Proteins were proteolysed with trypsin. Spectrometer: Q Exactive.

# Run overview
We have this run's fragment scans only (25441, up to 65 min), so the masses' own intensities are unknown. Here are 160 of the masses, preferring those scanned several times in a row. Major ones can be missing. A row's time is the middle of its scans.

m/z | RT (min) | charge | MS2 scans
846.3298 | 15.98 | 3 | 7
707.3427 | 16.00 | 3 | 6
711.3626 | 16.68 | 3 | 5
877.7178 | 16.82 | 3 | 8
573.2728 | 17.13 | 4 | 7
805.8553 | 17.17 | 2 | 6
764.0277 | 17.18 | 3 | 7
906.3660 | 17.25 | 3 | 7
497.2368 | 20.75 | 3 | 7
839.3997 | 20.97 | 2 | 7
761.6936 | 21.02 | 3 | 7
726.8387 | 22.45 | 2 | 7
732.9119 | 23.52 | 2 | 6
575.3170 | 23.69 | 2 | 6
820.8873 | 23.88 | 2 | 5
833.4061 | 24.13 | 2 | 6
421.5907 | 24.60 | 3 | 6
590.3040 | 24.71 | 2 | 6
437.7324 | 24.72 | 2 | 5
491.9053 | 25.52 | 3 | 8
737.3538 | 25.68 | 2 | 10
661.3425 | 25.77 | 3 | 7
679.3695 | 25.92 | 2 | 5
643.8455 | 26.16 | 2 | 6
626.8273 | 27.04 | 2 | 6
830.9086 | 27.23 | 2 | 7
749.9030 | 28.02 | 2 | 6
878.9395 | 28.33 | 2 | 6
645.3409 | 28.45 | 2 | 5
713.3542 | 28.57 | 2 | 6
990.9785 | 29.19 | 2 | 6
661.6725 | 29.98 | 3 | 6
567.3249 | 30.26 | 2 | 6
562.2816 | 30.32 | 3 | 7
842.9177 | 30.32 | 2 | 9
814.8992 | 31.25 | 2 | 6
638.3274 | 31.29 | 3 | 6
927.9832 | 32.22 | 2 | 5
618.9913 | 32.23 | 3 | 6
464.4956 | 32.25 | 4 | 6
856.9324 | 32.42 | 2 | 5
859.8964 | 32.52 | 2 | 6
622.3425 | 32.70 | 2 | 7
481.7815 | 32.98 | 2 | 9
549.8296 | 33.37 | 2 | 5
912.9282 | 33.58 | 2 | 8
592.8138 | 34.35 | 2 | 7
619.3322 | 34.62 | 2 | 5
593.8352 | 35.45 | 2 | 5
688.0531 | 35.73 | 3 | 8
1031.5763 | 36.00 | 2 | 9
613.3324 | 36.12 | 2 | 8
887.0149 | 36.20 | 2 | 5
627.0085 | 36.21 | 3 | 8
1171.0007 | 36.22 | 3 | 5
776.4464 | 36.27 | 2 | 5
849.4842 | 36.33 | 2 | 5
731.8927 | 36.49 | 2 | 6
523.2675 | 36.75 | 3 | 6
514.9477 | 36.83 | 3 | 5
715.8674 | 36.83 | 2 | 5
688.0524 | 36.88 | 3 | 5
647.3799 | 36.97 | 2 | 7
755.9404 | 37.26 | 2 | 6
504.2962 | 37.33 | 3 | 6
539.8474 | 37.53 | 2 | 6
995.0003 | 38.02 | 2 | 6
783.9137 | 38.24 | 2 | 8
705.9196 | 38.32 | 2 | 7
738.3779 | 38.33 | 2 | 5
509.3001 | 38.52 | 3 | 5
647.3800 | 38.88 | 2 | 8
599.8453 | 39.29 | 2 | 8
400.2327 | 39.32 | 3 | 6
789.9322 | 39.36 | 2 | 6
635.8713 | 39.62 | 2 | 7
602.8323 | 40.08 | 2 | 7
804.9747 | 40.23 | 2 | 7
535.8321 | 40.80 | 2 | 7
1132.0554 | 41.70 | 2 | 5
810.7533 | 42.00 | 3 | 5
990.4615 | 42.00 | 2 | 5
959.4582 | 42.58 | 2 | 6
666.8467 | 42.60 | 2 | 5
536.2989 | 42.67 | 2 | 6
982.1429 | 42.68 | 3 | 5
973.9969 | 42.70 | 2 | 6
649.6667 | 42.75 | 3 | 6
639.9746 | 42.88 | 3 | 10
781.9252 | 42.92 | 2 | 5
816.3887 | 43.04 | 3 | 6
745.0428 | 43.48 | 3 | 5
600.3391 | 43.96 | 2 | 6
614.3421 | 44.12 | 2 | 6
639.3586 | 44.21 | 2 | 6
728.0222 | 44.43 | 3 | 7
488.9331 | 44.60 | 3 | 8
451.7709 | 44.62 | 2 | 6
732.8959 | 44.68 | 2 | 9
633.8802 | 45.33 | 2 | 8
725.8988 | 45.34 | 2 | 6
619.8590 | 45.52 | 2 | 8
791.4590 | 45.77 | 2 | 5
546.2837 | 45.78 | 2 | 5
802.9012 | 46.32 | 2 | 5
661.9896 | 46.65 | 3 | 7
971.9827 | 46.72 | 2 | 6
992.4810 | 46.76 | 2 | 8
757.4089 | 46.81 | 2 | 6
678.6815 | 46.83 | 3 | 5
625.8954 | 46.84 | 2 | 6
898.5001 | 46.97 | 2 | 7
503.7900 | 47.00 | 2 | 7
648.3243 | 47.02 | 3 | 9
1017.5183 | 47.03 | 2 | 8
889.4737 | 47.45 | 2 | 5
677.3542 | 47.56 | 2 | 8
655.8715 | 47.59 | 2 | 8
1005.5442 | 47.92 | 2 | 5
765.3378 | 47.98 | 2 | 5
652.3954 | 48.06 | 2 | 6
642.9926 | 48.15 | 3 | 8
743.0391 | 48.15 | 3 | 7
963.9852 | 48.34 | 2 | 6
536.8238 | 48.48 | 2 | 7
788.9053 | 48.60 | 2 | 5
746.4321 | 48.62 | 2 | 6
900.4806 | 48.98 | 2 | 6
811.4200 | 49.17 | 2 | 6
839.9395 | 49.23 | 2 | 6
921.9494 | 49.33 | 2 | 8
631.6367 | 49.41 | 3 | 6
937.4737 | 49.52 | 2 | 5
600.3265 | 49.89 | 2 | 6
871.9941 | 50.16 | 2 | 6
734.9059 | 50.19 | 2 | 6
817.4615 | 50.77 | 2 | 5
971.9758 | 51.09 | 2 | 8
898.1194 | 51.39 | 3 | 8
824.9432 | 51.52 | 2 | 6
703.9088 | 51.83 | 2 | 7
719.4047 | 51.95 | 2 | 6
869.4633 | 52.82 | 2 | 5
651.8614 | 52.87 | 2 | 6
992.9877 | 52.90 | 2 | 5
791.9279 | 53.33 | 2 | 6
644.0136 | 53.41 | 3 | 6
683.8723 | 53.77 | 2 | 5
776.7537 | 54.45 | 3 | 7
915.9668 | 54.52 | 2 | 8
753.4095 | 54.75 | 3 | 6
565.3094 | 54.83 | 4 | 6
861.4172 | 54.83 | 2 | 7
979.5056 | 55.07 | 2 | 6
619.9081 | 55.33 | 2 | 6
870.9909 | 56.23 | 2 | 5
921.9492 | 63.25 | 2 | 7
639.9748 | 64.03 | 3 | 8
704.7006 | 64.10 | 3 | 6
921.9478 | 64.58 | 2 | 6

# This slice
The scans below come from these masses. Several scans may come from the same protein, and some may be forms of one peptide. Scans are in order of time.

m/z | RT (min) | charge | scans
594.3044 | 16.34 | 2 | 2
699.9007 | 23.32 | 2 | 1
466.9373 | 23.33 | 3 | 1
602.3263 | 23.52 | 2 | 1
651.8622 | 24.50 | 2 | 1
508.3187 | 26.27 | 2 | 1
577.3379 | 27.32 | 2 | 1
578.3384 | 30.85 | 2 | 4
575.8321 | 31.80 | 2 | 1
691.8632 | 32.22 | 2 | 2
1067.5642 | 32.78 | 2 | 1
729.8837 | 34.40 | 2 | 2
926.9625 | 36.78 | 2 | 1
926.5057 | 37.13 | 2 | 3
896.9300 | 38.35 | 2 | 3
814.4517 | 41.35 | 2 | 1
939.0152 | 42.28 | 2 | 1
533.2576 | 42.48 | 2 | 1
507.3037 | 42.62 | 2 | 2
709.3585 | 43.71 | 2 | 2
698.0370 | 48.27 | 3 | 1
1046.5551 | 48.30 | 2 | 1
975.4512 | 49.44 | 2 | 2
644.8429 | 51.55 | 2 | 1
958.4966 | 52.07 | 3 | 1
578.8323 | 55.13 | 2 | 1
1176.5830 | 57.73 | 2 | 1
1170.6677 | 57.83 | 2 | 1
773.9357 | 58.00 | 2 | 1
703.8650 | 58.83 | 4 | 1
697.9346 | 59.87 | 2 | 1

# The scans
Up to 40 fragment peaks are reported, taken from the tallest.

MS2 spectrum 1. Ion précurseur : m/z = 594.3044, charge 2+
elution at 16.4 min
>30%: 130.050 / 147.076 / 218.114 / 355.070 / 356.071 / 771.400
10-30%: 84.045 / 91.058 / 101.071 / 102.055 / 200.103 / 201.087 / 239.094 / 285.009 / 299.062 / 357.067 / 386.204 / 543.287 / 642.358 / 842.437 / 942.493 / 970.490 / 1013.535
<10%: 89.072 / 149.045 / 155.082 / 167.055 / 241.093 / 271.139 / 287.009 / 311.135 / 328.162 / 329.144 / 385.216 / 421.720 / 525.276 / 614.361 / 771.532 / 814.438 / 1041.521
Fragment annotation:
* 84.045 = E-H2O immonium
* 101.071 = Q immonium
* 102.055 = E immonium
* 130.050 = y1-NH3
* 147.076 = y1
* 200.103 = y2-H2O
* 201.087 = y2-NH3
* 218.114 = y2
* 271.139 = internal AQA
* 328.162 = y3-H2O
* 329.144 = y3-NH3
* 385.216 = b3
* 386.204 = b7^2
* 421.720 = b8^2
* 525.276 = b5-H2O
* 543.287 = b5
* 614.361 = a6
* 642.358 = b6
* 771.400 = b7
* 814.438 = a8
* 842.437 = b8
* 970.490 = b9
Top hit: RVEASVEAQAQ
Probability correct: 0.99

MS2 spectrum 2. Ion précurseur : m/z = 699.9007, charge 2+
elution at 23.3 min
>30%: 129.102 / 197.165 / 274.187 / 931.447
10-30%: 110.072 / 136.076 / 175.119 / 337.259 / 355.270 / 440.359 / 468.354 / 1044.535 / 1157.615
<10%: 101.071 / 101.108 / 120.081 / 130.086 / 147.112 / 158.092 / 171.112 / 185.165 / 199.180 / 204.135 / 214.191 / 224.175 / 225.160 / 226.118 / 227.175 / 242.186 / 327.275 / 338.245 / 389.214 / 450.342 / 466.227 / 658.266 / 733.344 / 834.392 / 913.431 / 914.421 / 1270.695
Fragment annotation:
* 101.071 = Q immonium
* 101.108 = a1
* 158.092 = y1-NH3
* 175.119 = y1
* 199.180 = internal LI-CO
* 214.191 = a2
* 224.175 = b2-H2O
* 225.160 = b2-NH3
* 227.175 = internal LI
* 242.186 = b2
* 274.187 = y2
* 327.275 = a3
* 337.259 = b3-H2O
* 338.245 = b3-NH3
* 355.270 = b3
* 389.214 = y3
* 440.359 = a4
* 450.342 = b4-H2O
* 466.227 = y8^2
* 468.354 = b4
* 658.266 = internal PTTQDD
* 733.344 = y6
* 834.392 = y7
* 913.431 = y8-H2O
* 914.421 = y8-NH3
* 931.447 = y8
* 1044.535 = y9
* 1157.615 = y10
* 1270.695 = y11
Top hit: KLIIPTTQDDVR
Probability correct: 0.99

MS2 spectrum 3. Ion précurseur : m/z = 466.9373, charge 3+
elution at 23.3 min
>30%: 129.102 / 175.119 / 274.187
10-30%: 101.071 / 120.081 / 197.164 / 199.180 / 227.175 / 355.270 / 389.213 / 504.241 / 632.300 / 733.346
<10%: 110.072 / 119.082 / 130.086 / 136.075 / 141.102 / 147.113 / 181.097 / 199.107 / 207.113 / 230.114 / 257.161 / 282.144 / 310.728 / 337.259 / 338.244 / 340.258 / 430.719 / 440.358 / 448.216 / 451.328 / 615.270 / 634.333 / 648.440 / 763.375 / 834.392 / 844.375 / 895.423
Same neutral mass as scan 2, at another charge and at about the same time. Recurring here: scan 2's b3, y1, y2, y3, y6 and y7.
Fragment annotation:
* 101.071 = Q immonium
* 175.119 = y1
* 181.097 = internal PT-H2O
* 199.107 = internal PT
* 199.180 = internal LI-CO
* 227.175 = internal LI
* 230.114 = internal TQ
* 257.161 = y2-NH3
* 274.187 = y2
* 337.259 = b3-H2O
* 338.244 = b3-NH3
* 340.258 = internal LII
* 355.270 = b3
* 389.213 = y3
* 451.328 = b4-NH3
* 504.241 = y4
* 615.270 = y5-NH3
* 632.300 = y5
* 648.440 = b6-H2O
* 733.346 = y6
* 834.392 = y7
Top hit: KLIIPTTQDDVR
Probability correct: 0.99

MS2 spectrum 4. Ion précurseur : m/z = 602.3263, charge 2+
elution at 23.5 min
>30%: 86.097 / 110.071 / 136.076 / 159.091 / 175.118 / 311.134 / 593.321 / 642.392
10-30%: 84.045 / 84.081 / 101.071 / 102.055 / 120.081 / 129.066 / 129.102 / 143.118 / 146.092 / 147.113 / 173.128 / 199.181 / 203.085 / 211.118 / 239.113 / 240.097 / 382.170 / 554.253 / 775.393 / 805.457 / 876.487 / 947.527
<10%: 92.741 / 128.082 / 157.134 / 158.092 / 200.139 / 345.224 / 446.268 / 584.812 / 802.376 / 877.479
Fragment annotation:
* 84.045 = Q-NH3 immonium
* 86.097 = L/I immonium
* 101.071 = a1
* 136.076 = Y immonium
* 158.092 = y1-NH3
* 175.118 = y1
* 239.113 = b2-H2O
* 240.097 = b2-NH3
* 311.134 = b3-NH3
* 382.170 = b4-NH3
* 446.268 = y4
* 593.321 = prec-H2O^2
* 642.392 = y6
* 805.457 = y7
* 876.487 = y8
* 947.527 = y9
Top hit: QQAAYPVASLR
Probability correct: 0.99

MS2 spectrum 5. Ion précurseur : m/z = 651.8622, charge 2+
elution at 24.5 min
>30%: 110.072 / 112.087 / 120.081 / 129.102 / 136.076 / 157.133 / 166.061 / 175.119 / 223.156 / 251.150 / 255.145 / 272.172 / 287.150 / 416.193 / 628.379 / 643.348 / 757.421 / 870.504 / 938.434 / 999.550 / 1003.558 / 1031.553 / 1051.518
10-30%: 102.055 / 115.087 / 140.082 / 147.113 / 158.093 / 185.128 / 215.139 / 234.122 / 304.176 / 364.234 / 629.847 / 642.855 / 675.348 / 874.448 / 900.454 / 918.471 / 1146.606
Fragment annotation:
* 102.055 = E immonium
* 112.087 = R-NH3 immonium
* 120.081 = F immonium
* 158.093 = y1-NH3
* 175.119 = y1
* 215.139 = internal TL
* 255.145 = y2-NH3
* 272.172 = y2
* 287.150 = b2-NH3
* 304.176 = b2
* 416.193 = b3-NH3
* 628.379 = y6
* 642.855 = prec-H2O^2
* 643.348 = prec-NH3^2
* 675.348 = b5
* 757.421 = y7
* 870.504 = y8
* 900.454 = b8-H2O
* 918.471 = b8
* 999.550 = y9
* 1003.558 = a9
* 1031.553 = b9
Top hit: FRELEAATLPR
Probability correct: 0.65
Close rivals: FRELEAATIPR, probability 0.35
Leucine and isoleucine cannot be told apart here.

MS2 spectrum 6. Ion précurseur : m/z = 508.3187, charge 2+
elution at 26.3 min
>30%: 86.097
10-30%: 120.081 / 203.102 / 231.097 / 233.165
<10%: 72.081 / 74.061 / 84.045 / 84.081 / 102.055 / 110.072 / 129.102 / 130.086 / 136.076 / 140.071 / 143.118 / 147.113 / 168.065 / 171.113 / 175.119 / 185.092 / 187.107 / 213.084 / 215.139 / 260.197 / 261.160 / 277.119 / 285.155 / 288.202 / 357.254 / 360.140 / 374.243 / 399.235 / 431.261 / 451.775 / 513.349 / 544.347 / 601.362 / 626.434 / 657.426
Fragment annotation:
* 84.045 = E-H2O immonium
* 84.081 = K-NH3 immonium
* 86.097 = L/I immonium
* 102.055 = E immonium
* 120.081 = F immonium
* 129.102 = y1-H2O
* 130.086 = y1-NH3
* 147.113 = y1
* 233.165 = a2
* 260.197 = y2
* 261.160 = b2
* 277.119 = internal FE
* 357.254 = y3
* 399.235 = internal EIR
* 451.775 = y7^2
* 513.349 = y4
* 626.434 = y5
Top hit: IFEIRPIK
Probability correct: 0.99
Likely interfering peptide: TEEILGNLK/2 at m/z 508.78, with b2 231.097, b3 360.140, y4 431.261, y5 544.347, y6 657.426

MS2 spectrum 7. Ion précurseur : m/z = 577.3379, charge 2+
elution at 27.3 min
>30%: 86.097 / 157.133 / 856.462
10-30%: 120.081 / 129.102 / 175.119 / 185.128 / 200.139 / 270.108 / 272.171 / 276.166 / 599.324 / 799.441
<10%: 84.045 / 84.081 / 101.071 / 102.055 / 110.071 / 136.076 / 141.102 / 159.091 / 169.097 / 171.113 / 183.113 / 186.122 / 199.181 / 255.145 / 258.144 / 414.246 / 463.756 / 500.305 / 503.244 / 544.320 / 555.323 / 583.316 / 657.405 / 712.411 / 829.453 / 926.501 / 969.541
Fragment annotation:
* 84.045 = Q-NH3 immonium
* 86.097 = L/I immonium
* 101.071 = Q immonium
* 141.102 = internal AP-CO
* 157.133 = a2
* 169.097 = internal AP
* 171.113 = internal IG
* 175.119 = y1
* 185.128 = b2
* 255.145 = y2-NH3
* 258.144 = internal IGS
* 272.171 = y2
* 414.246 = y4
* 599.324 = y6
* 712.411 = y7
* 799.441 = y8
* 856.462 = y9
* 969.541 = y10
Top hit: ALIGSLGQAAPR
Probability correct: 0.99

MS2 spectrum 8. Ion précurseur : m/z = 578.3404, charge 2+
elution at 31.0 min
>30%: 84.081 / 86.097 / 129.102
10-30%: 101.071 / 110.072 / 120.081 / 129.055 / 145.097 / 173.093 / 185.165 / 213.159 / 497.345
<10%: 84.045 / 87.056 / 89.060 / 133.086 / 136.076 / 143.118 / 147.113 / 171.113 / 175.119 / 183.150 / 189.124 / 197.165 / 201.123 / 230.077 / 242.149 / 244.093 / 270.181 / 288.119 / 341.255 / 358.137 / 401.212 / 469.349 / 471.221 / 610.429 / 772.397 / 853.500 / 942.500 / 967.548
Fragment annotation:
* 84.045 = Q-NH3 immonium
* 84.081 = K-NH3 immonium
* 86.097 = L/I immonium
* 87.056 = N immonium
* 101.071 = Q immonium
* 171.113 = y2-H2O
* 189.124 = y2
* 270.181 = internal VLG
* 341.255 = b3
* 358.137 = internal QDN
* 469.349 = a5
* 471.221 = internal IQDN
* 497.345 = b5
* 610.429 = b6
* 967.548 = b9
Top hit: KVLGVIQDNLG
Probability correct: 0.99

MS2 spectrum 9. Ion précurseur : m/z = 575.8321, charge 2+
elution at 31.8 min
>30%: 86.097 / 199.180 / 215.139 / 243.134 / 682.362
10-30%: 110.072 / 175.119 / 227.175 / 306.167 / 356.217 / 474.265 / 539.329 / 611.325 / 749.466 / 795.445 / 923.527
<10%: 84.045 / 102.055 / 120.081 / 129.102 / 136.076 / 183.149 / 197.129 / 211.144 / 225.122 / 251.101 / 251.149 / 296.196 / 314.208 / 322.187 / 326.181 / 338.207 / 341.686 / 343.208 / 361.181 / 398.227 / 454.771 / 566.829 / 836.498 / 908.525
Fragment annotation:
* 84.045 = E-H2O immonium
* 86.097 = L/I immonium
* 102.055 = a1
* 110.072 = H immonium
* 175.119 = y1
* 199.180 = internal LI-CO
* 215.139 = a2
* 225.122 = b2-H2O
* 227.175 = internal LI
* 243.134 = b2
* 251.149 = internal HL
* 306.167 = y5^2
* 322.187 = internal LAH
* 338.207 = b3-H2O
* 341.686 = y6^2
* 356.217 = b3
* 361.181 = y3
* 398.227 = y7^2
* 454.771 = y8^2
* 474.265 = y4
* 566.829 = prec-H2O^2
* 611.325 = y5
* 682.362 = y6
* 795.445 = y7
* 908.525 = y8
Top hit: ELILAHLADR
Probability correct: 0.99

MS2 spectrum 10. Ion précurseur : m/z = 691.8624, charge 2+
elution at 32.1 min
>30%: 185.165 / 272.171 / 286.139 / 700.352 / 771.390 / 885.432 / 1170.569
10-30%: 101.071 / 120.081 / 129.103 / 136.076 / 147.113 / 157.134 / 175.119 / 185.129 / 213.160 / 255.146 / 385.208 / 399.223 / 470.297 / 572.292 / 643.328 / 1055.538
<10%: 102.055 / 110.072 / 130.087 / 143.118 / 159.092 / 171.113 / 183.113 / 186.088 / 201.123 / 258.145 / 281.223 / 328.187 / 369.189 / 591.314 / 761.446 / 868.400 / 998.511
Fragment annotation:
* 143.118 = internal GI-CO
* 159.092 = W immonium
* 171.113 = internal GI
* 175.119 = y1
* 185.165 = a2
* 186.088 = internal NA
* 213.160 = b2
* 255.146 = y2-NH3
* 272.171 = y2
* 286.139 = internal DGI
* 328.187 = b3
* 369.189 = y3-NH3
* 385.208 = b4
* 572.292 = y4
* 643.328 = y5
* 700.352 = y6
* 771.390 = y7
* 868.400 = y8-NH3
* 885.432 = y8
* 998.511 = y9
* 1055.538 = y10
* 1170.569 = y11
Top hit: LVDGINAGAWNPR
Probability correct: 0.99

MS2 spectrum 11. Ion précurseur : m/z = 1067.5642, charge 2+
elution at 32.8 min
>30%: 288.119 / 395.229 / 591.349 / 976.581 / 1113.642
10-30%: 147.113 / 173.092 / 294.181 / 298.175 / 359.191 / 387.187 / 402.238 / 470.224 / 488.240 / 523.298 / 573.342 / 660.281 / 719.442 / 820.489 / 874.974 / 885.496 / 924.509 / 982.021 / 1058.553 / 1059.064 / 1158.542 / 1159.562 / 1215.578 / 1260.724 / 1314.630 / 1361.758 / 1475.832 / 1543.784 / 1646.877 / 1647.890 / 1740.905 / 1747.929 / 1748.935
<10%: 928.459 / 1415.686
Fragment annotation:
* 147.113 = y1
* 173.092 = b2
* 288.119 = b3
* 294.181 = y2
* 298.175 = internal PVT
* 359.191 = a4
* 387.187 = b4
* 395.229 = y3
* 470.224 = b5-H2O
* 488.240 = b5
* 573.342 = y5-H2O
* 591.349 = y5
* 660.281 = b7
* 719.442 = y6
* 820.489 = y7
* 976.581 = y9
* 1058.553 = prec-H2O^2
* 1059.064 = prec-H2O^2+i
* 1113.642 = y10
* 1158.542 = b11
* 1260.724 = y11
* 1314.630 = b13
* 1361.758 = y12
* 1415.686 = b14
* 1543.784 = b15
* 1646.877 = y15
* 1647.890 = y15+i
* 1747.929 = y16
* 1748.935 = y16+i
Top hit: TADVTGDLTFHGVTKPVTFK
Probability correct: 0.99

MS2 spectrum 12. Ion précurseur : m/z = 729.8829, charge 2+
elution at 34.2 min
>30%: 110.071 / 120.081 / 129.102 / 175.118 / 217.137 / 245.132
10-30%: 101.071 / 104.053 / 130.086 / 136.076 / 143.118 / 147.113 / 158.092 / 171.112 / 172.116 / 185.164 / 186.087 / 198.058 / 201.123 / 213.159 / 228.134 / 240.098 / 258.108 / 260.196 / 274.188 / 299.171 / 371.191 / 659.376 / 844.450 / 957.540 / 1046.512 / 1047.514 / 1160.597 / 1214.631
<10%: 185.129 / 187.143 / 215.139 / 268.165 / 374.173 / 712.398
Fragment annotation:
* 101.071 = Q immonium
* 104.053 = M immonium
* 129.102 = y1-H2O
* 130.086 = y1-NH3
* 147.113 = y1
* 217.137 = a2
* 245.132 = b2
* 260.196 = y2
* 299.171 = internal LNA
* 371.191 = internal LEQ
* 374.173 = b3
* 659.376 = y6
* 712.398 = y7-H2O
* 844.450 = y8
* 957.540 = y9
* 1214.631 = y11
Top hit: MLEQLNAGNLDLK
Probability correct: 0.65
Close rivals: MIEQLNAGNLDLK, probability 0.35
Leucine and isoleucine cannot be told apart here.

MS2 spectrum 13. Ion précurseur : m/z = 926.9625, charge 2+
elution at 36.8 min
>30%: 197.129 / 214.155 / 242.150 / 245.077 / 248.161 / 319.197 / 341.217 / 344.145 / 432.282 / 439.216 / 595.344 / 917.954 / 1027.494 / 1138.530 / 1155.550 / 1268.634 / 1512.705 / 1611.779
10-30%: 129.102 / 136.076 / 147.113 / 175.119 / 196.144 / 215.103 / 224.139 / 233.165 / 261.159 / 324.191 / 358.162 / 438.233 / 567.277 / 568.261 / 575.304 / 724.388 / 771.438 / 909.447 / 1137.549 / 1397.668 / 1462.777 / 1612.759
Fragment annotation:
* 129.102 = y1-H2O
* 136.076 = Y immonium
* 147.113 = y1
* 214.155 = a2
* 215.103 = internal VD
* 224.139 = b2-H2O
* 242.150 = b2
* 245.077 = internal DE
* 248.161 = y2
* 319.197 = y3
* 324.191 = b3-NH3
* 341.217 = b3
* 344.145 = internal VDE
* 358.162 = internal DEL
* 432.282 = y4
* 438.233 = b4-H2O
* 439.216 = b4-NH3
* 567.277 = b5-H2O
* 568.261 = b5-NH3
* 595.344 = y5
* 724.388 = y6
* 917.954 = prec-H2O^2
* 1027.494 = y9
* 1137.549 = y10-H2O
* 1138.530 = y10-NH3
* 1155.550 = y10
* 1268.634 = y11
* 1397.668 = y12
* 1512.705 = y13
* 1611.779 = y14
Top hit: QLVDELQTSDEYLATK
Probability correct: 0.99

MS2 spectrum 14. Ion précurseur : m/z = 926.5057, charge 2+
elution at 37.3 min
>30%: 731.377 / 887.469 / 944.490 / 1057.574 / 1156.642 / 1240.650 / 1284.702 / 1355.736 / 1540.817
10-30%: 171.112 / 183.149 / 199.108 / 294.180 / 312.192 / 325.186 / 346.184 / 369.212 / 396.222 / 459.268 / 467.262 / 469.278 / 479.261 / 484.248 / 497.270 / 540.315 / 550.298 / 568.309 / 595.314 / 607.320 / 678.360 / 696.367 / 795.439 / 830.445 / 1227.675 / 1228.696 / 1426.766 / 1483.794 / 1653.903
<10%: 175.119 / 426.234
Fragment annotation:
* 171.112 = a2
* 175.119 = y1
* 199.108 = b2
* 294.180 = b3-H2O
* 312.192 = b3
* 325.186 = internal PIGG
* 346.184 = y4
* 369.212 = b4
* 396.222 = internal PIGGA
* 426.234 = b5
* 459.268 = y5
* 467.262 = internal PIGGAA
* 469.278 = a6
* 479.261 = b6-H2O
* 497.270 = b6
* 540.315 = a7
* 550.298 = b7-H2O
* 568.309 = b7
* 607.320 = b8-H2O
* 696.367 = b9
* 731.377 = y9
* 795.439 = b10
* 830.445 = y10
* 887.469 = y11
* 944.490 = y12
* 1057.574 = y13
* 1156.642 = y14
* 1227.675 = y15
* 1284.702 = y16
* 1355.736 = y17
* 1426.766 = y18
* 1483.794 = y19
* 1540.817 = y20
* 1653.903 = y21
Top hit: TPIGGAAGAVIGGVGGSAIGGGR
Probability correct: 0.99

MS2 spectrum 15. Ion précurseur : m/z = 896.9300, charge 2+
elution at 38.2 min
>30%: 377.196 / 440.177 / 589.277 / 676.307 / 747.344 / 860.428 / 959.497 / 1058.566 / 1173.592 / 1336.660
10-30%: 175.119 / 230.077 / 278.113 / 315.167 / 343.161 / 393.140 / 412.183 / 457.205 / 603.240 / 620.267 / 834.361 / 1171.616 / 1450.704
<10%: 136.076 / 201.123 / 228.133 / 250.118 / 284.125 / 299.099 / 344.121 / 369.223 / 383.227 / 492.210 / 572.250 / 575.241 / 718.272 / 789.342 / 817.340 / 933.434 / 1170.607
Fragment annotation:
* 136.076 = Y immonium
* 175.119 = y1
* 228.133 = internal LN
* 230.077 = b3
* 250.118 = internal NY-CO
* 278.113 = internal NY
* 284.125 = internal PDA
* 315.167 = a4
* 343.161 = b4
* 377.196 = y3
* 393.140 = internal NYD
* 440.177 = b5-NH3
* 457.205 = b5
* 492.210 = internal NYDV
* 572.250 = y5-NH3
* 589.277 = y5
* 603.240 = b6-NH3
* 620.267 = b6
* 676.307 = y6
* 718.272 = b7-NH3
* 747.344 = y7
* 817.340 = b8-NH3
* 834.361 = b8
* 860.428 = y8
* 933.434 = b9
* 959.497 = y9
* 1058.566 = y10
* 1173.592 = y11
* 1336.660 = y12
* 1450.704 = y13
Top hit: GGDLNYDVVIASPDAMR
Probability correct: 0.99

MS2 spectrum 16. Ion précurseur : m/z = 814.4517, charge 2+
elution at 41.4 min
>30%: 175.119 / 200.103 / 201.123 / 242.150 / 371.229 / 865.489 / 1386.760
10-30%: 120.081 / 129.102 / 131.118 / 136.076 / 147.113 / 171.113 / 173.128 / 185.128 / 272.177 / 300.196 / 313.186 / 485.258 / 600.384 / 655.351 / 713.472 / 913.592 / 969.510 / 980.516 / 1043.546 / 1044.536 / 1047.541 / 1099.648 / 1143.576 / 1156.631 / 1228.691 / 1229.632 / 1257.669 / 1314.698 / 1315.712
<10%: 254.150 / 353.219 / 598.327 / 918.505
Fragment annotation:
* 175.119 = y1
* 242.150 = b2
* 313.186 = b3
* 371.229 = internal SLIG
* 600.384 = y6
* 713.472 = y7
* 913.592 = y9
* 1099.648 = y11
* 1228.691 = y12
* 1315.712 = y13
* 1386.760 = y14
Top hit: LQASEDASLIGGVVIR
Probability correct: 0.99

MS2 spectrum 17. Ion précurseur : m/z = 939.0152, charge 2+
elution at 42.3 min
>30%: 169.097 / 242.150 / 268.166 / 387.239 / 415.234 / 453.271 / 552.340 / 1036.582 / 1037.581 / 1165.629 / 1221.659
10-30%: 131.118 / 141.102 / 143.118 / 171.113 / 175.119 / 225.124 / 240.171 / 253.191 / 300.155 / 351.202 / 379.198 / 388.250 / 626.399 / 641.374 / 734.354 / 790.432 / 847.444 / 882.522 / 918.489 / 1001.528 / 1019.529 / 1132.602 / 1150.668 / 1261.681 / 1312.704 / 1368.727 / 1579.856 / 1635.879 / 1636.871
Fragment annotation:
* 175.119 = y1
* 552.340 = y5-NH3
* 626.399 = y6
* 1036.582 = y10
* 1037.581 = y10+i
Top hit: LLGEGEQLPSPEGPLAIR at M+1
Probability correct: 0.50
Close rivals: GPIAKLSGAGARAWFAFR at M+1, probability 0.10
Another sequence also explains some of the peaks.

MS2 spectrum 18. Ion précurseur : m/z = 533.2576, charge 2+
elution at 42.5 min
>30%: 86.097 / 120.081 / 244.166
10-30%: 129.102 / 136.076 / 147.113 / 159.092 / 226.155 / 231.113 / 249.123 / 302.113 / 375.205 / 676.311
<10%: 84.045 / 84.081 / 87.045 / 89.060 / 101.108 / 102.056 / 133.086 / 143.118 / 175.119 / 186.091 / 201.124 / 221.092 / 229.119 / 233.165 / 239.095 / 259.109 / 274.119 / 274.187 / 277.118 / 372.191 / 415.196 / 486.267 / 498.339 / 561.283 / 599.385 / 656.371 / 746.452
Fragment annotation:
* 84.045 = E-H2O immonium
* 84.081 = K-NH3 immonium
* 86.097 = L/I immonium
* 101.108 = K immonium
* 102.056 = a1
* 120.081 = F immonium
* 129.102 = y1-H2O
* 147.113 = y1
* 159.092 = W immonium
* 201.124 = internal ID-CO
* 226.155 = y2-H2O
* 229.119 = internal ID
* 244.166 = y2
* 249.123 = a2
* 259.109 = b2-H2O
* 274.119 = internal DW-CO
* 277.118 = b2
* 302.113 = internal DW
* 372.191 = b3-H2O
* 375.205 = y3
* 415.196 = internal IDW
* 561.283 = y4
* 676.311 = y5
Top hit: EFIDWMPK
Probability correct: 0.99

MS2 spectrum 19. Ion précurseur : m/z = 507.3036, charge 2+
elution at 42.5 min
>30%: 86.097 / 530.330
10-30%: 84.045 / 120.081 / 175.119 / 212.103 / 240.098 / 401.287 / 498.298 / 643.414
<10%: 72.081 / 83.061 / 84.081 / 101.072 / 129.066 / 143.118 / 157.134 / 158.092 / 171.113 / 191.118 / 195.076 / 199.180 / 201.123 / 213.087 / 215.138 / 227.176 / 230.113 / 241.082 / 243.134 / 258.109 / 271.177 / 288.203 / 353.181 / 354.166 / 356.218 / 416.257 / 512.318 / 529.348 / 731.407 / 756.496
Fragment annotation:
* 84.045 = E-H2O immonium
* 86.097 = L/I immonium
* 101.072 = a1
* 158.092 = y1-NH3
* 175.119 = y1
* 199.180 = internal LL-CO
* 215.138 = internal EL-CO
* 227.176 = internal LL
* 230.113 = a2
* 240.098 = b2-H2O
* 241.082 = b2-NH3
* 243.134 = internal EL
* 258.109 = b2
* 271.177 = y2-NH3
* 288.203 = y2
* 353.181 = b3-H2O
* 354.166 = b3-NH3
* 356.218 = internal ELL
* 401.287 = y3
* 498.298 = prec-H2O^2
* 512.318 = y4-H2O
* 530.330 = y4
* 643.414 = y5
* 756.496 = y6
Top hit: QELLELLR
Probability correct: 0.99

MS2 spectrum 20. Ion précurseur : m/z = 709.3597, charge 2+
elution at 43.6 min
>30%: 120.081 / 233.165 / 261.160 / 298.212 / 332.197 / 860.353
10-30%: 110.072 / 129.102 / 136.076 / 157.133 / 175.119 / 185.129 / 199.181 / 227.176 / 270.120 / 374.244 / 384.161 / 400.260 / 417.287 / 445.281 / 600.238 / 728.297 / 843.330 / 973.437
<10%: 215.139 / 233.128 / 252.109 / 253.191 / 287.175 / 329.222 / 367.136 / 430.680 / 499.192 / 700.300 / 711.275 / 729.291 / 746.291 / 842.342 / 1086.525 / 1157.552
Fragment annotation:
* 110.072 = H immonium
* 120.081 = F immonium
* 136.076 = Y immonium
* 157.133 = internal LA-CO
* 185.129 = internal LA
* 199.181 = internal LL-CO
* 227.176 = internal LL
* 233.165 = a2
* 252.109 = y2-H2O
* 261.160 = b2
* 270.120 = y2
* 298.212 = internal LAL
* 332.197 = b3
* 367.136 = y3-NH3
* 384.161 = y3
* 417.287 = a4
* 430.680 = y7^2
* 445.281 = b4
* 499.192 = y4
* 600.238 = y5
* 728.297 = internal PYTDNH
* 842.342 = y7-H2O
* 843.330 = y7-NH3
* 860.353 = y7
* 973.437 = y8
* 1086.525 = y9
* 1157.552 = y10
Top hit: FLALLPYTDNHN
Probability correct: 0.99

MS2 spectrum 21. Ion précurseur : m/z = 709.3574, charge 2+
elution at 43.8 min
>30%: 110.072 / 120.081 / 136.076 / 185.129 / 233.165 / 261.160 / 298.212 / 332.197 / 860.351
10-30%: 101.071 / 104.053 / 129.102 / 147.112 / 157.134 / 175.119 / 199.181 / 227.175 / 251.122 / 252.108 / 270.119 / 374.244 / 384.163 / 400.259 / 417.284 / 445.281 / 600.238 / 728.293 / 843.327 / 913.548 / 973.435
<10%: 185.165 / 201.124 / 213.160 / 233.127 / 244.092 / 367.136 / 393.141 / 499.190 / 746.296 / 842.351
Same precursor as scan 20 and at about the same time. Recurring here: scan 20's b3, b4, y2, y3, y4, y5, y7 and y8.
Fragment annotation:
* 110.072 = H immonium
* 120.081 = F immonium
* 136.076 = Y immonium
* 157.134 = internal LA-CO
* 185.129 = internal LA
* 199.181 = internal LL-CO
* 227.175 = internal LL
* 233.165 = a2
* 252.108 = y2-H2O
* 261.160 = b2
* 270.119 = y2
* 298.212 = internal LAL
* 332.197 = b3
* 367.136 = y3-NH3
* 384.163 = y3
* 417.284 = a4
* 445.281 = b4
* 499.190 = y4
* 600.238 = y5
* 843.327 = y7-NH3
* 860.351 = y7
* 973.435 = y8
Top hit: FLALLPYTDNHN
Probability correct: 0.99

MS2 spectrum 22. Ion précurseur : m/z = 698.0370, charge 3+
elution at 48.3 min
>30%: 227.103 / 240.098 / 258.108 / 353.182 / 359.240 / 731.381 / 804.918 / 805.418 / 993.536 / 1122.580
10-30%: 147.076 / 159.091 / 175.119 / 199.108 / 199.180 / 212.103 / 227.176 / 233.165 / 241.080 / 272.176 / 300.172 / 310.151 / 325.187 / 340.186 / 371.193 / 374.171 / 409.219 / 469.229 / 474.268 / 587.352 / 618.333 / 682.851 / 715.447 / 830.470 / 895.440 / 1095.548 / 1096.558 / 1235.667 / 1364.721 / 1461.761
Fragment annotation:
* 175.119 = y1
* 199.108 = internal PE-CO
* 199.180 = internal II-CO
* 227.103 = internal PE
* 227.176 = internal II
* 240.098 = b2-H2O
* 241.080 = b2-NH3
* 258.108 = b2
* 340.186 = internal PEI
* 353.182 = b3-H2O
* 359.240 = y3
* 371.193 = b3
* 374.171 = internal FPE
* 469.229 = internal PEIE
* 474.268 = y4
* 587.352 = y5
* 618.333 = y10^2
* 682.851 = y11^2
* 715.447 = y6
* 731.381 = y12^2
* 804.918 = y13^2
* 805.418 = y13^2+i
* 830.470 = y7
* 993.536 = y8
* 1122.580 = y9
* 1235.667 = y10
* 1461.761 = y12
Top hit: EQIIFPEIEYDKIDALR
Probability correct: 0.99

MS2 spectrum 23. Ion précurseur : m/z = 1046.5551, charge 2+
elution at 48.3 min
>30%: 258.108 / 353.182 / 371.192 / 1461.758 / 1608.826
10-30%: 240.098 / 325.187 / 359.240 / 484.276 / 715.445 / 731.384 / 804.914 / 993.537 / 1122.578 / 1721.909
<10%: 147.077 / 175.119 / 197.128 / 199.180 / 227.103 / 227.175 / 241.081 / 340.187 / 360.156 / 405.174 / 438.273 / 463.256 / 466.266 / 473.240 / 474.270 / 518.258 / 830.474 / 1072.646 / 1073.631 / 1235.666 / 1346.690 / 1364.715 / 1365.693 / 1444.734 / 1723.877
The same neutral mass as scan 22, in a different charge state and at about the same time. The peaks in common include that scan's y6, y7, y8, y9, y10, y12, y12^2 and y13^2.
Fragment annotation:
* 175.119 = y1
* 199.180 = internal II-CO
* 227.103 = internal PE
* 227.175 = internal II
* 240.098 = b2-H2O
* 241.081 = b2-NH3
* 258.108 = b2
* 340.187 = internal PEI
* 353.182 = b3-H2O
* 359.240 = y3
* 371.192 = b3
* 466.266 = b4-H2O
* 474.270 = y4
* 484.276 = b4
* 715.445 = y6
* 731.384 = y12^2
* 804.914 = y13^2
* 830.474 = y7
* 993.537 = y8
* 1122.578 = y9
* 1235.666 = y10
* 1346.690 = y11-H2O
* 1364.715 = y11
* 1444.734 = y12-NH3
* 1461.758 = y12
* 1608.826 = y13
* 1721.909 = y14
Top hit: EQIIFPEIEYDKIDALR
Probability correct: 0.99

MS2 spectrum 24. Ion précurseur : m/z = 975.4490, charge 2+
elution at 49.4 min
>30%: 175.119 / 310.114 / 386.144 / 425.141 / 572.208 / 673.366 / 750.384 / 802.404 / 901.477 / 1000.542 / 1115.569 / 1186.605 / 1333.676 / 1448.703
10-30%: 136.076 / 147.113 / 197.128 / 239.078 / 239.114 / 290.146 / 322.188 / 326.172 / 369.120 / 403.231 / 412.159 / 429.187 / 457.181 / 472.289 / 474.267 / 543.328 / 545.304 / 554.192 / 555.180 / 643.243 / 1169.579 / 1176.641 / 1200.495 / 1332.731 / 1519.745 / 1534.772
Fragment annotation:
* 147.113 = y1
* 239.114 = b2
* 750.384 = y6
* 1200.495 = b10
Top hit: THDM(+15.99)NTANWIPDLFMK
Probability correct: 0.60

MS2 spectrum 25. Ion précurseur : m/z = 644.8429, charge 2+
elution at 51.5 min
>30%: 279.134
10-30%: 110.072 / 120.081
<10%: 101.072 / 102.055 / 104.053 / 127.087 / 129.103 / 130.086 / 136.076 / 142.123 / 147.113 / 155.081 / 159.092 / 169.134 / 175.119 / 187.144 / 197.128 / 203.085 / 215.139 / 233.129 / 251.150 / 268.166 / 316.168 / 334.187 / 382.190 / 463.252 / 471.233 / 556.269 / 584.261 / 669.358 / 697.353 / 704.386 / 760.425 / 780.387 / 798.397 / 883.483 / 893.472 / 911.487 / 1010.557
Fragment annotation:
* 104.053 = M immonium
* 110.072 = H immonium
* 136.076 = Y immonium
* 169.134 = internal VP-CO
* 187.144 = internal LT-CO
* 197.128 = internal VP
* 203.085 = b2
* 215.139 = internal LT
* 251.150 = internal HL
* 279.134 = y2
* 316.168 = b3
* 382.190 = internal LMH
* 556.269 = a5
* 584.261 = b5
* 669.358 = a6
* 697.353 = b6
* 780.387 = b7-H2O
* 798.397 = b7
* 883.483 = a8
* 893.472 = b8-H2O
* 911.487 = b8
* 1010.557 = b9
Top hit: AMLMHLTLVPY
Probability correct: 0.99

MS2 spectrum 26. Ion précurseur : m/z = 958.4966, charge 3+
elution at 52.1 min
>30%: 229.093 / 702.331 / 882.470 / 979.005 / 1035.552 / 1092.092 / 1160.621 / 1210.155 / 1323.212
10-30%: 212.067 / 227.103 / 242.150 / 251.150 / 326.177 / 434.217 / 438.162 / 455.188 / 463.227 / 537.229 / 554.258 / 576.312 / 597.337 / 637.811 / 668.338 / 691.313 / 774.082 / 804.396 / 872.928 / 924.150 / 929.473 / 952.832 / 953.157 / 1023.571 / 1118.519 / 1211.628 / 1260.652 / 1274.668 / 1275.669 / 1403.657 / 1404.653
Fragment annotation:
* 212.067 = b2-NH3
* 227.103 = internal PE
* 229.093 = b2
* 251.150 = internal HL
* 434.217 = y3
* 438.162 = b4-NH3
* 455.188 = b4
* 463.227 = internal PEVH
* 537.229 = b5-NH3
* 554.258 = b5
* 576.312 = internal PEVHL
* 637.811 = y10^2
* 691.313 = b6
* 702.331 = y11^2
* 804.396 = b7
* 872.928 = y14^2
* 882.470 = y22^3
* 929.473 = y15^2
* 952.832 = prec-NH3^3
* 979.005 = y16^2
* 1035.552 = y17^2
* 1092.092 = y18^2
* 1118.519 = y9
* 1160.621 = y19^2
* 1210.155 = y20^2
* 1211.628 = b21-H2O^2
* 1274.668 = y21^2
* 1323.212 = y22^2
* 1403.657 = y11
* 1404.653 = y11+i
Top hit: NNPEVHLIVLLIDERPEEVTEMQR
Probability correct: 0.99

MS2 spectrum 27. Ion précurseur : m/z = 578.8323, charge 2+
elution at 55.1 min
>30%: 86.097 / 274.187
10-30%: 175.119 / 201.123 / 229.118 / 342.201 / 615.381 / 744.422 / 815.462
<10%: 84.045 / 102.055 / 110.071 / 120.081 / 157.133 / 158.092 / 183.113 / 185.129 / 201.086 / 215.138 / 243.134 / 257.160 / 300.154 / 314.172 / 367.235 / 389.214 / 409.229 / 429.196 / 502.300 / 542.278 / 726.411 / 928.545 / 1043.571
Fragment annotation:
* 84.045 = E-H2O immonium
* 86.097 = L/I immonium
* 102.055 = E immonium
* 157.133 = internal LA-CO
* 158.092 = y1-NH3
* 175.119 = y1
* 185.129 = internal LA
* 201.086 = internal AE
* 201.123 = a2
* 215.138 = internal EL-CO
* 229.118 = b2
* 243.134 = internal EL
* 257.160 = y2-NH3
* 274.187 = y2
* 300.154 = internal DLA
* 314.172 = internal LAE
* 342.201 = b3
* 389.214 = y3
* 429.196 = internal DLAE
* 502.300 = y4
* 542.278 = b5
* 615.381 = y5
* 726.411 = y6-H2O
* 744.422 = y6
* 815.462 = y7
* 928.545 = y8
* 1043.571 = y9
Top hit: IDLAELLDVR
Probability correct: 0.99

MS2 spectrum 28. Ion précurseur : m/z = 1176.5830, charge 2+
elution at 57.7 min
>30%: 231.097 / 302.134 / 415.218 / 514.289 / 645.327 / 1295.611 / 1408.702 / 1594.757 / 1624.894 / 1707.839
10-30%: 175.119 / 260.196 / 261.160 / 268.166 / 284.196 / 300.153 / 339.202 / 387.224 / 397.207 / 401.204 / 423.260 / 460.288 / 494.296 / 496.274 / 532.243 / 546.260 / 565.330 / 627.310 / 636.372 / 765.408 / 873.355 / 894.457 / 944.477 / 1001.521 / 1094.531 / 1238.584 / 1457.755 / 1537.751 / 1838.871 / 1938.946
Fragment annotation:
* 231.097 = b2
* 260.196 = y2
* 284.196 = internal AIV
* 300.153 = internal IGE
* 302.134 = b3
* 387.224 = a4
* 397.207 = b4-H2O
* 415.218 = b4
* 423.260 = y3
* 494.296 = y4
* 496.274 = b5-H2O
* 514.289 = b5
* 565.330 = y5
* 627.310 = b6-H2O
* 636.372 = y6
* 645.327 = b6
* 765.408 = y7
* 894.457 = y8
* 944.477 = b9
* 1094.531 = y10
* 1238.584 = y12
* 1295.611 = y13
* 1408.702 = y14
* 1537.751 = y15
* 1594.757 = y16
* 1707.839 = y17
* 1838.871 = y18
Top hit: TEAIVMIGEIGGSAEEEAAAYIK
Probability correct: 0.99
Source protein: Succinate--CoA ligase [ADP-forming] subunit alpha (sucD, A0A2T9QAJ7)

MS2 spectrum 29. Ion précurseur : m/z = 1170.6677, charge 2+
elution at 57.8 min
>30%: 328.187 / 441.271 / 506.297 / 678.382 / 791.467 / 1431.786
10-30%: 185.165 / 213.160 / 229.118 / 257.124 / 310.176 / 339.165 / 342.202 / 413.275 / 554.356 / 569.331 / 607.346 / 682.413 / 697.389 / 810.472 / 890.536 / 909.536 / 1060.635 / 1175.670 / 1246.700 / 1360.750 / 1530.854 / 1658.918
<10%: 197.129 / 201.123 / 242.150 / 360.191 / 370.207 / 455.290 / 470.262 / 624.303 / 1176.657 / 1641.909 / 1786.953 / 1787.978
Fragment annotation:
* 185.165 = a2
* 197.129 = internal PV
* 201.123 = internal ID-CO
* 213.160 = b2
* 229.118 = internal ID
* 242.150 = internal LQ
* 257.124 = internal QQ
* 310.176 = y2
* 328.187 = b3
* 342.202 = internal IDL
* 360.191 = internal PVY
* 370.207 = internal LQQ
* 413.275 = a4
* 441.271 = b4
* 455.290 = internal IDLL
* 470.262 = internal DLLQ
* 506.297 = y4
* 554.356 = b5
* 607.346 = y5
* 678.382 = y6
* 682.413 = b6
* 791.467 = y7
* 810.472 = b7
* 890.536 = y8
* 909.536 = b8
* 1060.635 = y10
* 1175.670 = y11
* 1246.700 = y12
* 1360.750 = y13
* 1431.786 = y14
* 1530.854 = y15
* 1658.918 = y16
Top hit: VIDLLQQVANADGLVIATPVYK
Probability correct: 0.99

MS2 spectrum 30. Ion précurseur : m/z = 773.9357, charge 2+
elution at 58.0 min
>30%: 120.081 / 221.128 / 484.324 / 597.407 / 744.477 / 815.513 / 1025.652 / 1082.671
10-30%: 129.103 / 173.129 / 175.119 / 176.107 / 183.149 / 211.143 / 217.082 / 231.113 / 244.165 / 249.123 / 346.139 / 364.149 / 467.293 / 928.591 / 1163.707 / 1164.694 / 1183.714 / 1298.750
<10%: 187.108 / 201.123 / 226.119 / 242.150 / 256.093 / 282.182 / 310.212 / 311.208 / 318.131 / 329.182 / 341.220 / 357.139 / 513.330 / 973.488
Fragment annotation:
* 120.081 = F immonium
* 175.119 = y1
* 183.149 = internal PL-CO
* 211.143 = internal PL
* 217.082 = internal TD
* 221.128 = a2
* 231.113 = b2-H2O
* 249.123 = b2
* 282.182 = internal PLA
* 310.212 = internal PLV
* 318.131 = internal TDT
* 346.139 = b3-H2O
* 364.149 = b3
* 467.293 = y4-NH3
* 484.324 = y4
* 513.330 = y9^2
* 597.407 = y5
* 744.477 = y6
* 815.513 = y7
* 928.591 = y8
* 1025.652 = y9
* 1082.671 = y10
* 1183.714 = y11
* 1298.750 = y12
Top hit: FTDTGPLAFLPLVR
Probability correct: 0.99

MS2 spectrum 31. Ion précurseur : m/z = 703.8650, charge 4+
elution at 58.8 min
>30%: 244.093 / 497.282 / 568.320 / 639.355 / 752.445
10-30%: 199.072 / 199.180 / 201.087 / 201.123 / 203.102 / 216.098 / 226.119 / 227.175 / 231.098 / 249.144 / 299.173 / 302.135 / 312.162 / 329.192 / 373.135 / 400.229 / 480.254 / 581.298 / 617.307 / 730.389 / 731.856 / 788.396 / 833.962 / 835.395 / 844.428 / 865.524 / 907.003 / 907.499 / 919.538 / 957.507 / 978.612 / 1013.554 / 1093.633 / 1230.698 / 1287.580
Fragment annotation:
* 199.180 = internal LL-CO
* 201.087 = internal AE
* 203.102 = internal ET-CO
* 216.098 = a3
* 226.119 = internal PAG
* 227.175 = internal LL
* 231.098 = internal ET
* 244.093 = b3
* 249.144 = y5^2
* 299.173 = internal AIN
* 302.135 = internal AET
* 312.162 = y3-NH3
* 329.192 = y3
* 373.135 = b4
* 400.229 = y4
* 480.254 = y5-NH3
* 497.282 = y5
* 568.320 = y6
* 639.355 = y7
* 752.445 = y8
* 865.524 = y9
* 907.003 = y17^2
* 907.499 = y17^2+i
* 978.612 = y10
* 1013.554 = y19^2
* 1093.633 = y11
* 1230.698 = y12
Top hit: DGAETEAINVFAHNLHDLLLAAPAGPR
Probability correct: 0.99

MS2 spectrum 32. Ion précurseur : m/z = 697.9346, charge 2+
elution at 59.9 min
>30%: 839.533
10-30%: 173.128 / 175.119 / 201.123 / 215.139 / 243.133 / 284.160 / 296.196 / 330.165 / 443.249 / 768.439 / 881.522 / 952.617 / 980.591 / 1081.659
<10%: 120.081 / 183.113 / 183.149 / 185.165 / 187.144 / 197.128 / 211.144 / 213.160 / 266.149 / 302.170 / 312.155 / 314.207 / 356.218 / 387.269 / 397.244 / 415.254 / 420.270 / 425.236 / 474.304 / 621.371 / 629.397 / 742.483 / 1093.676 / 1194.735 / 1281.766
Fragment annotation:
* 173.128 = a2
* 175.119 = y1
* 183.113 = b2-H2O
* 183.149 = internal LP-CO
* 185.165 = internal LV-CO
* 201.123 = b2
* 211.144 = internal LP
* 213.160 = internal LV
* 215.139 = internal IE-CO
* 243.133 = internal IE
* 296.196 = b3-H2O
* 312.155 = internal SIE-H2O
* 314.207 = b3
* 330.165 = internal SIE
* 356.218 = internal IEL
* 387.269 = y3
* 415.254 = a4
* 420.270 = y7^2
* 425.236 = b4-H2O
* 443.249 = b4
* 629.397 = y5
* 742.483 = y6
* 839.533 = y7
* 952.617 = y8
* 1081.659 = y9
* 1194.735 = y10
* 1281.766 = y11
Top hit: LSIELPLLELVR
Probability correct: 0.99

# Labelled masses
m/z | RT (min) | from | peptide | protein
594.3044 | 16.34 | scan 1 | RVEASVEAQAQ | -
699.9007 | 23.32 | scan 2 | KLIIPTTQDDVR | -
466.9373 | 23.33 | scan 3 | KLIIPTTQDDVR | -
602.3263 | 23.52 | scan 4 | QQAAYPVASLR | -
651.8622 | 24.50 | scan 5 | FRELEAATLPR (I or L uncertain) | -
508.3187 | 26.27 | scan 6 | IFEIRPIK | -
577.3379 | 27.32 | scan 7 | ALIGSLGQAAPR | -
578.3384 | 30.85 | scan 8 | KVLGVIQDNLG | -
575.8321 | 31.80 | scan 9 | ELILAHLADR | -
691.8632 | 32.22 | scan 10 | LVDGINAGAWNPR | -
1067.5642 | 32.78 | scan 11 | TADVTGDLTFHGVTKPVTFK | -
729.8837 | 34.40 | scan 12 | MLEQLNAGNLDLK (I or L uncertain) | -
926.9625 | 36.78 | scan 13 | QLVDELQTSDEYLATK | -
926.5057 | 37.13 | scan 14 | TPIGGAAGAVIGGVGGSAIGGGR | -
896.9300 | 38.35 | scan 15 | GGDLNYDVVIASPDAMR | -
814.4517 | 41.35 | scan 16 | LQASEDASLIGGVVIR | -
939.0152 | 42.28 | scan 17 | LLGEGEQLPSPEGPLAIR at M+1 (only a guess) | -
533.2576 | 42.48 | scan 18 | EFIDWMPK | -
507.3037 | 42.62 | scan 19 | QELLELLR | -
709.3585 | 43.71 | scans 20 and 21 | FLALLPYTDNHN | -
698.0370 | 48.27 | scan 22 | EQIIFPEIEYDKIDALR | -
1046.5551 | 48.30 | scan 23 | EQIIFPEIEYDKIDALR | -
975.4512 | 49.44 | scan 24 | THDM(+15.99)NTANWIPDLFMK (uncertain) | -
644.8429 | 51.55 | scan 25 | AMLMHLTLVPY | -
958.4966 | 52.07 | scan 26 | NNPEVHLIVLLIDERPEEVTEMQR | -
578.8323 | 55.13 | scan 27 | IDLAELLDVR | -
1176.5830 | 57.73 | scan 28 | TEAIVMIGEIGGSAEEEAAAYIK | sucD
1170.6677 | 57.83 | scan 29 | VIDLLQQVANADGLVIATPVYK | -
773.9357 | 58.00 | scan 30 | FTDTGPLAFLPLVR | -
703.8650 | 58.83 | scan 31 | DGAETEAINVFAHNLHDLLLAAPAGPR | -
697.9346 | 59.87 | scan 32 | LSIELPLLELVR | -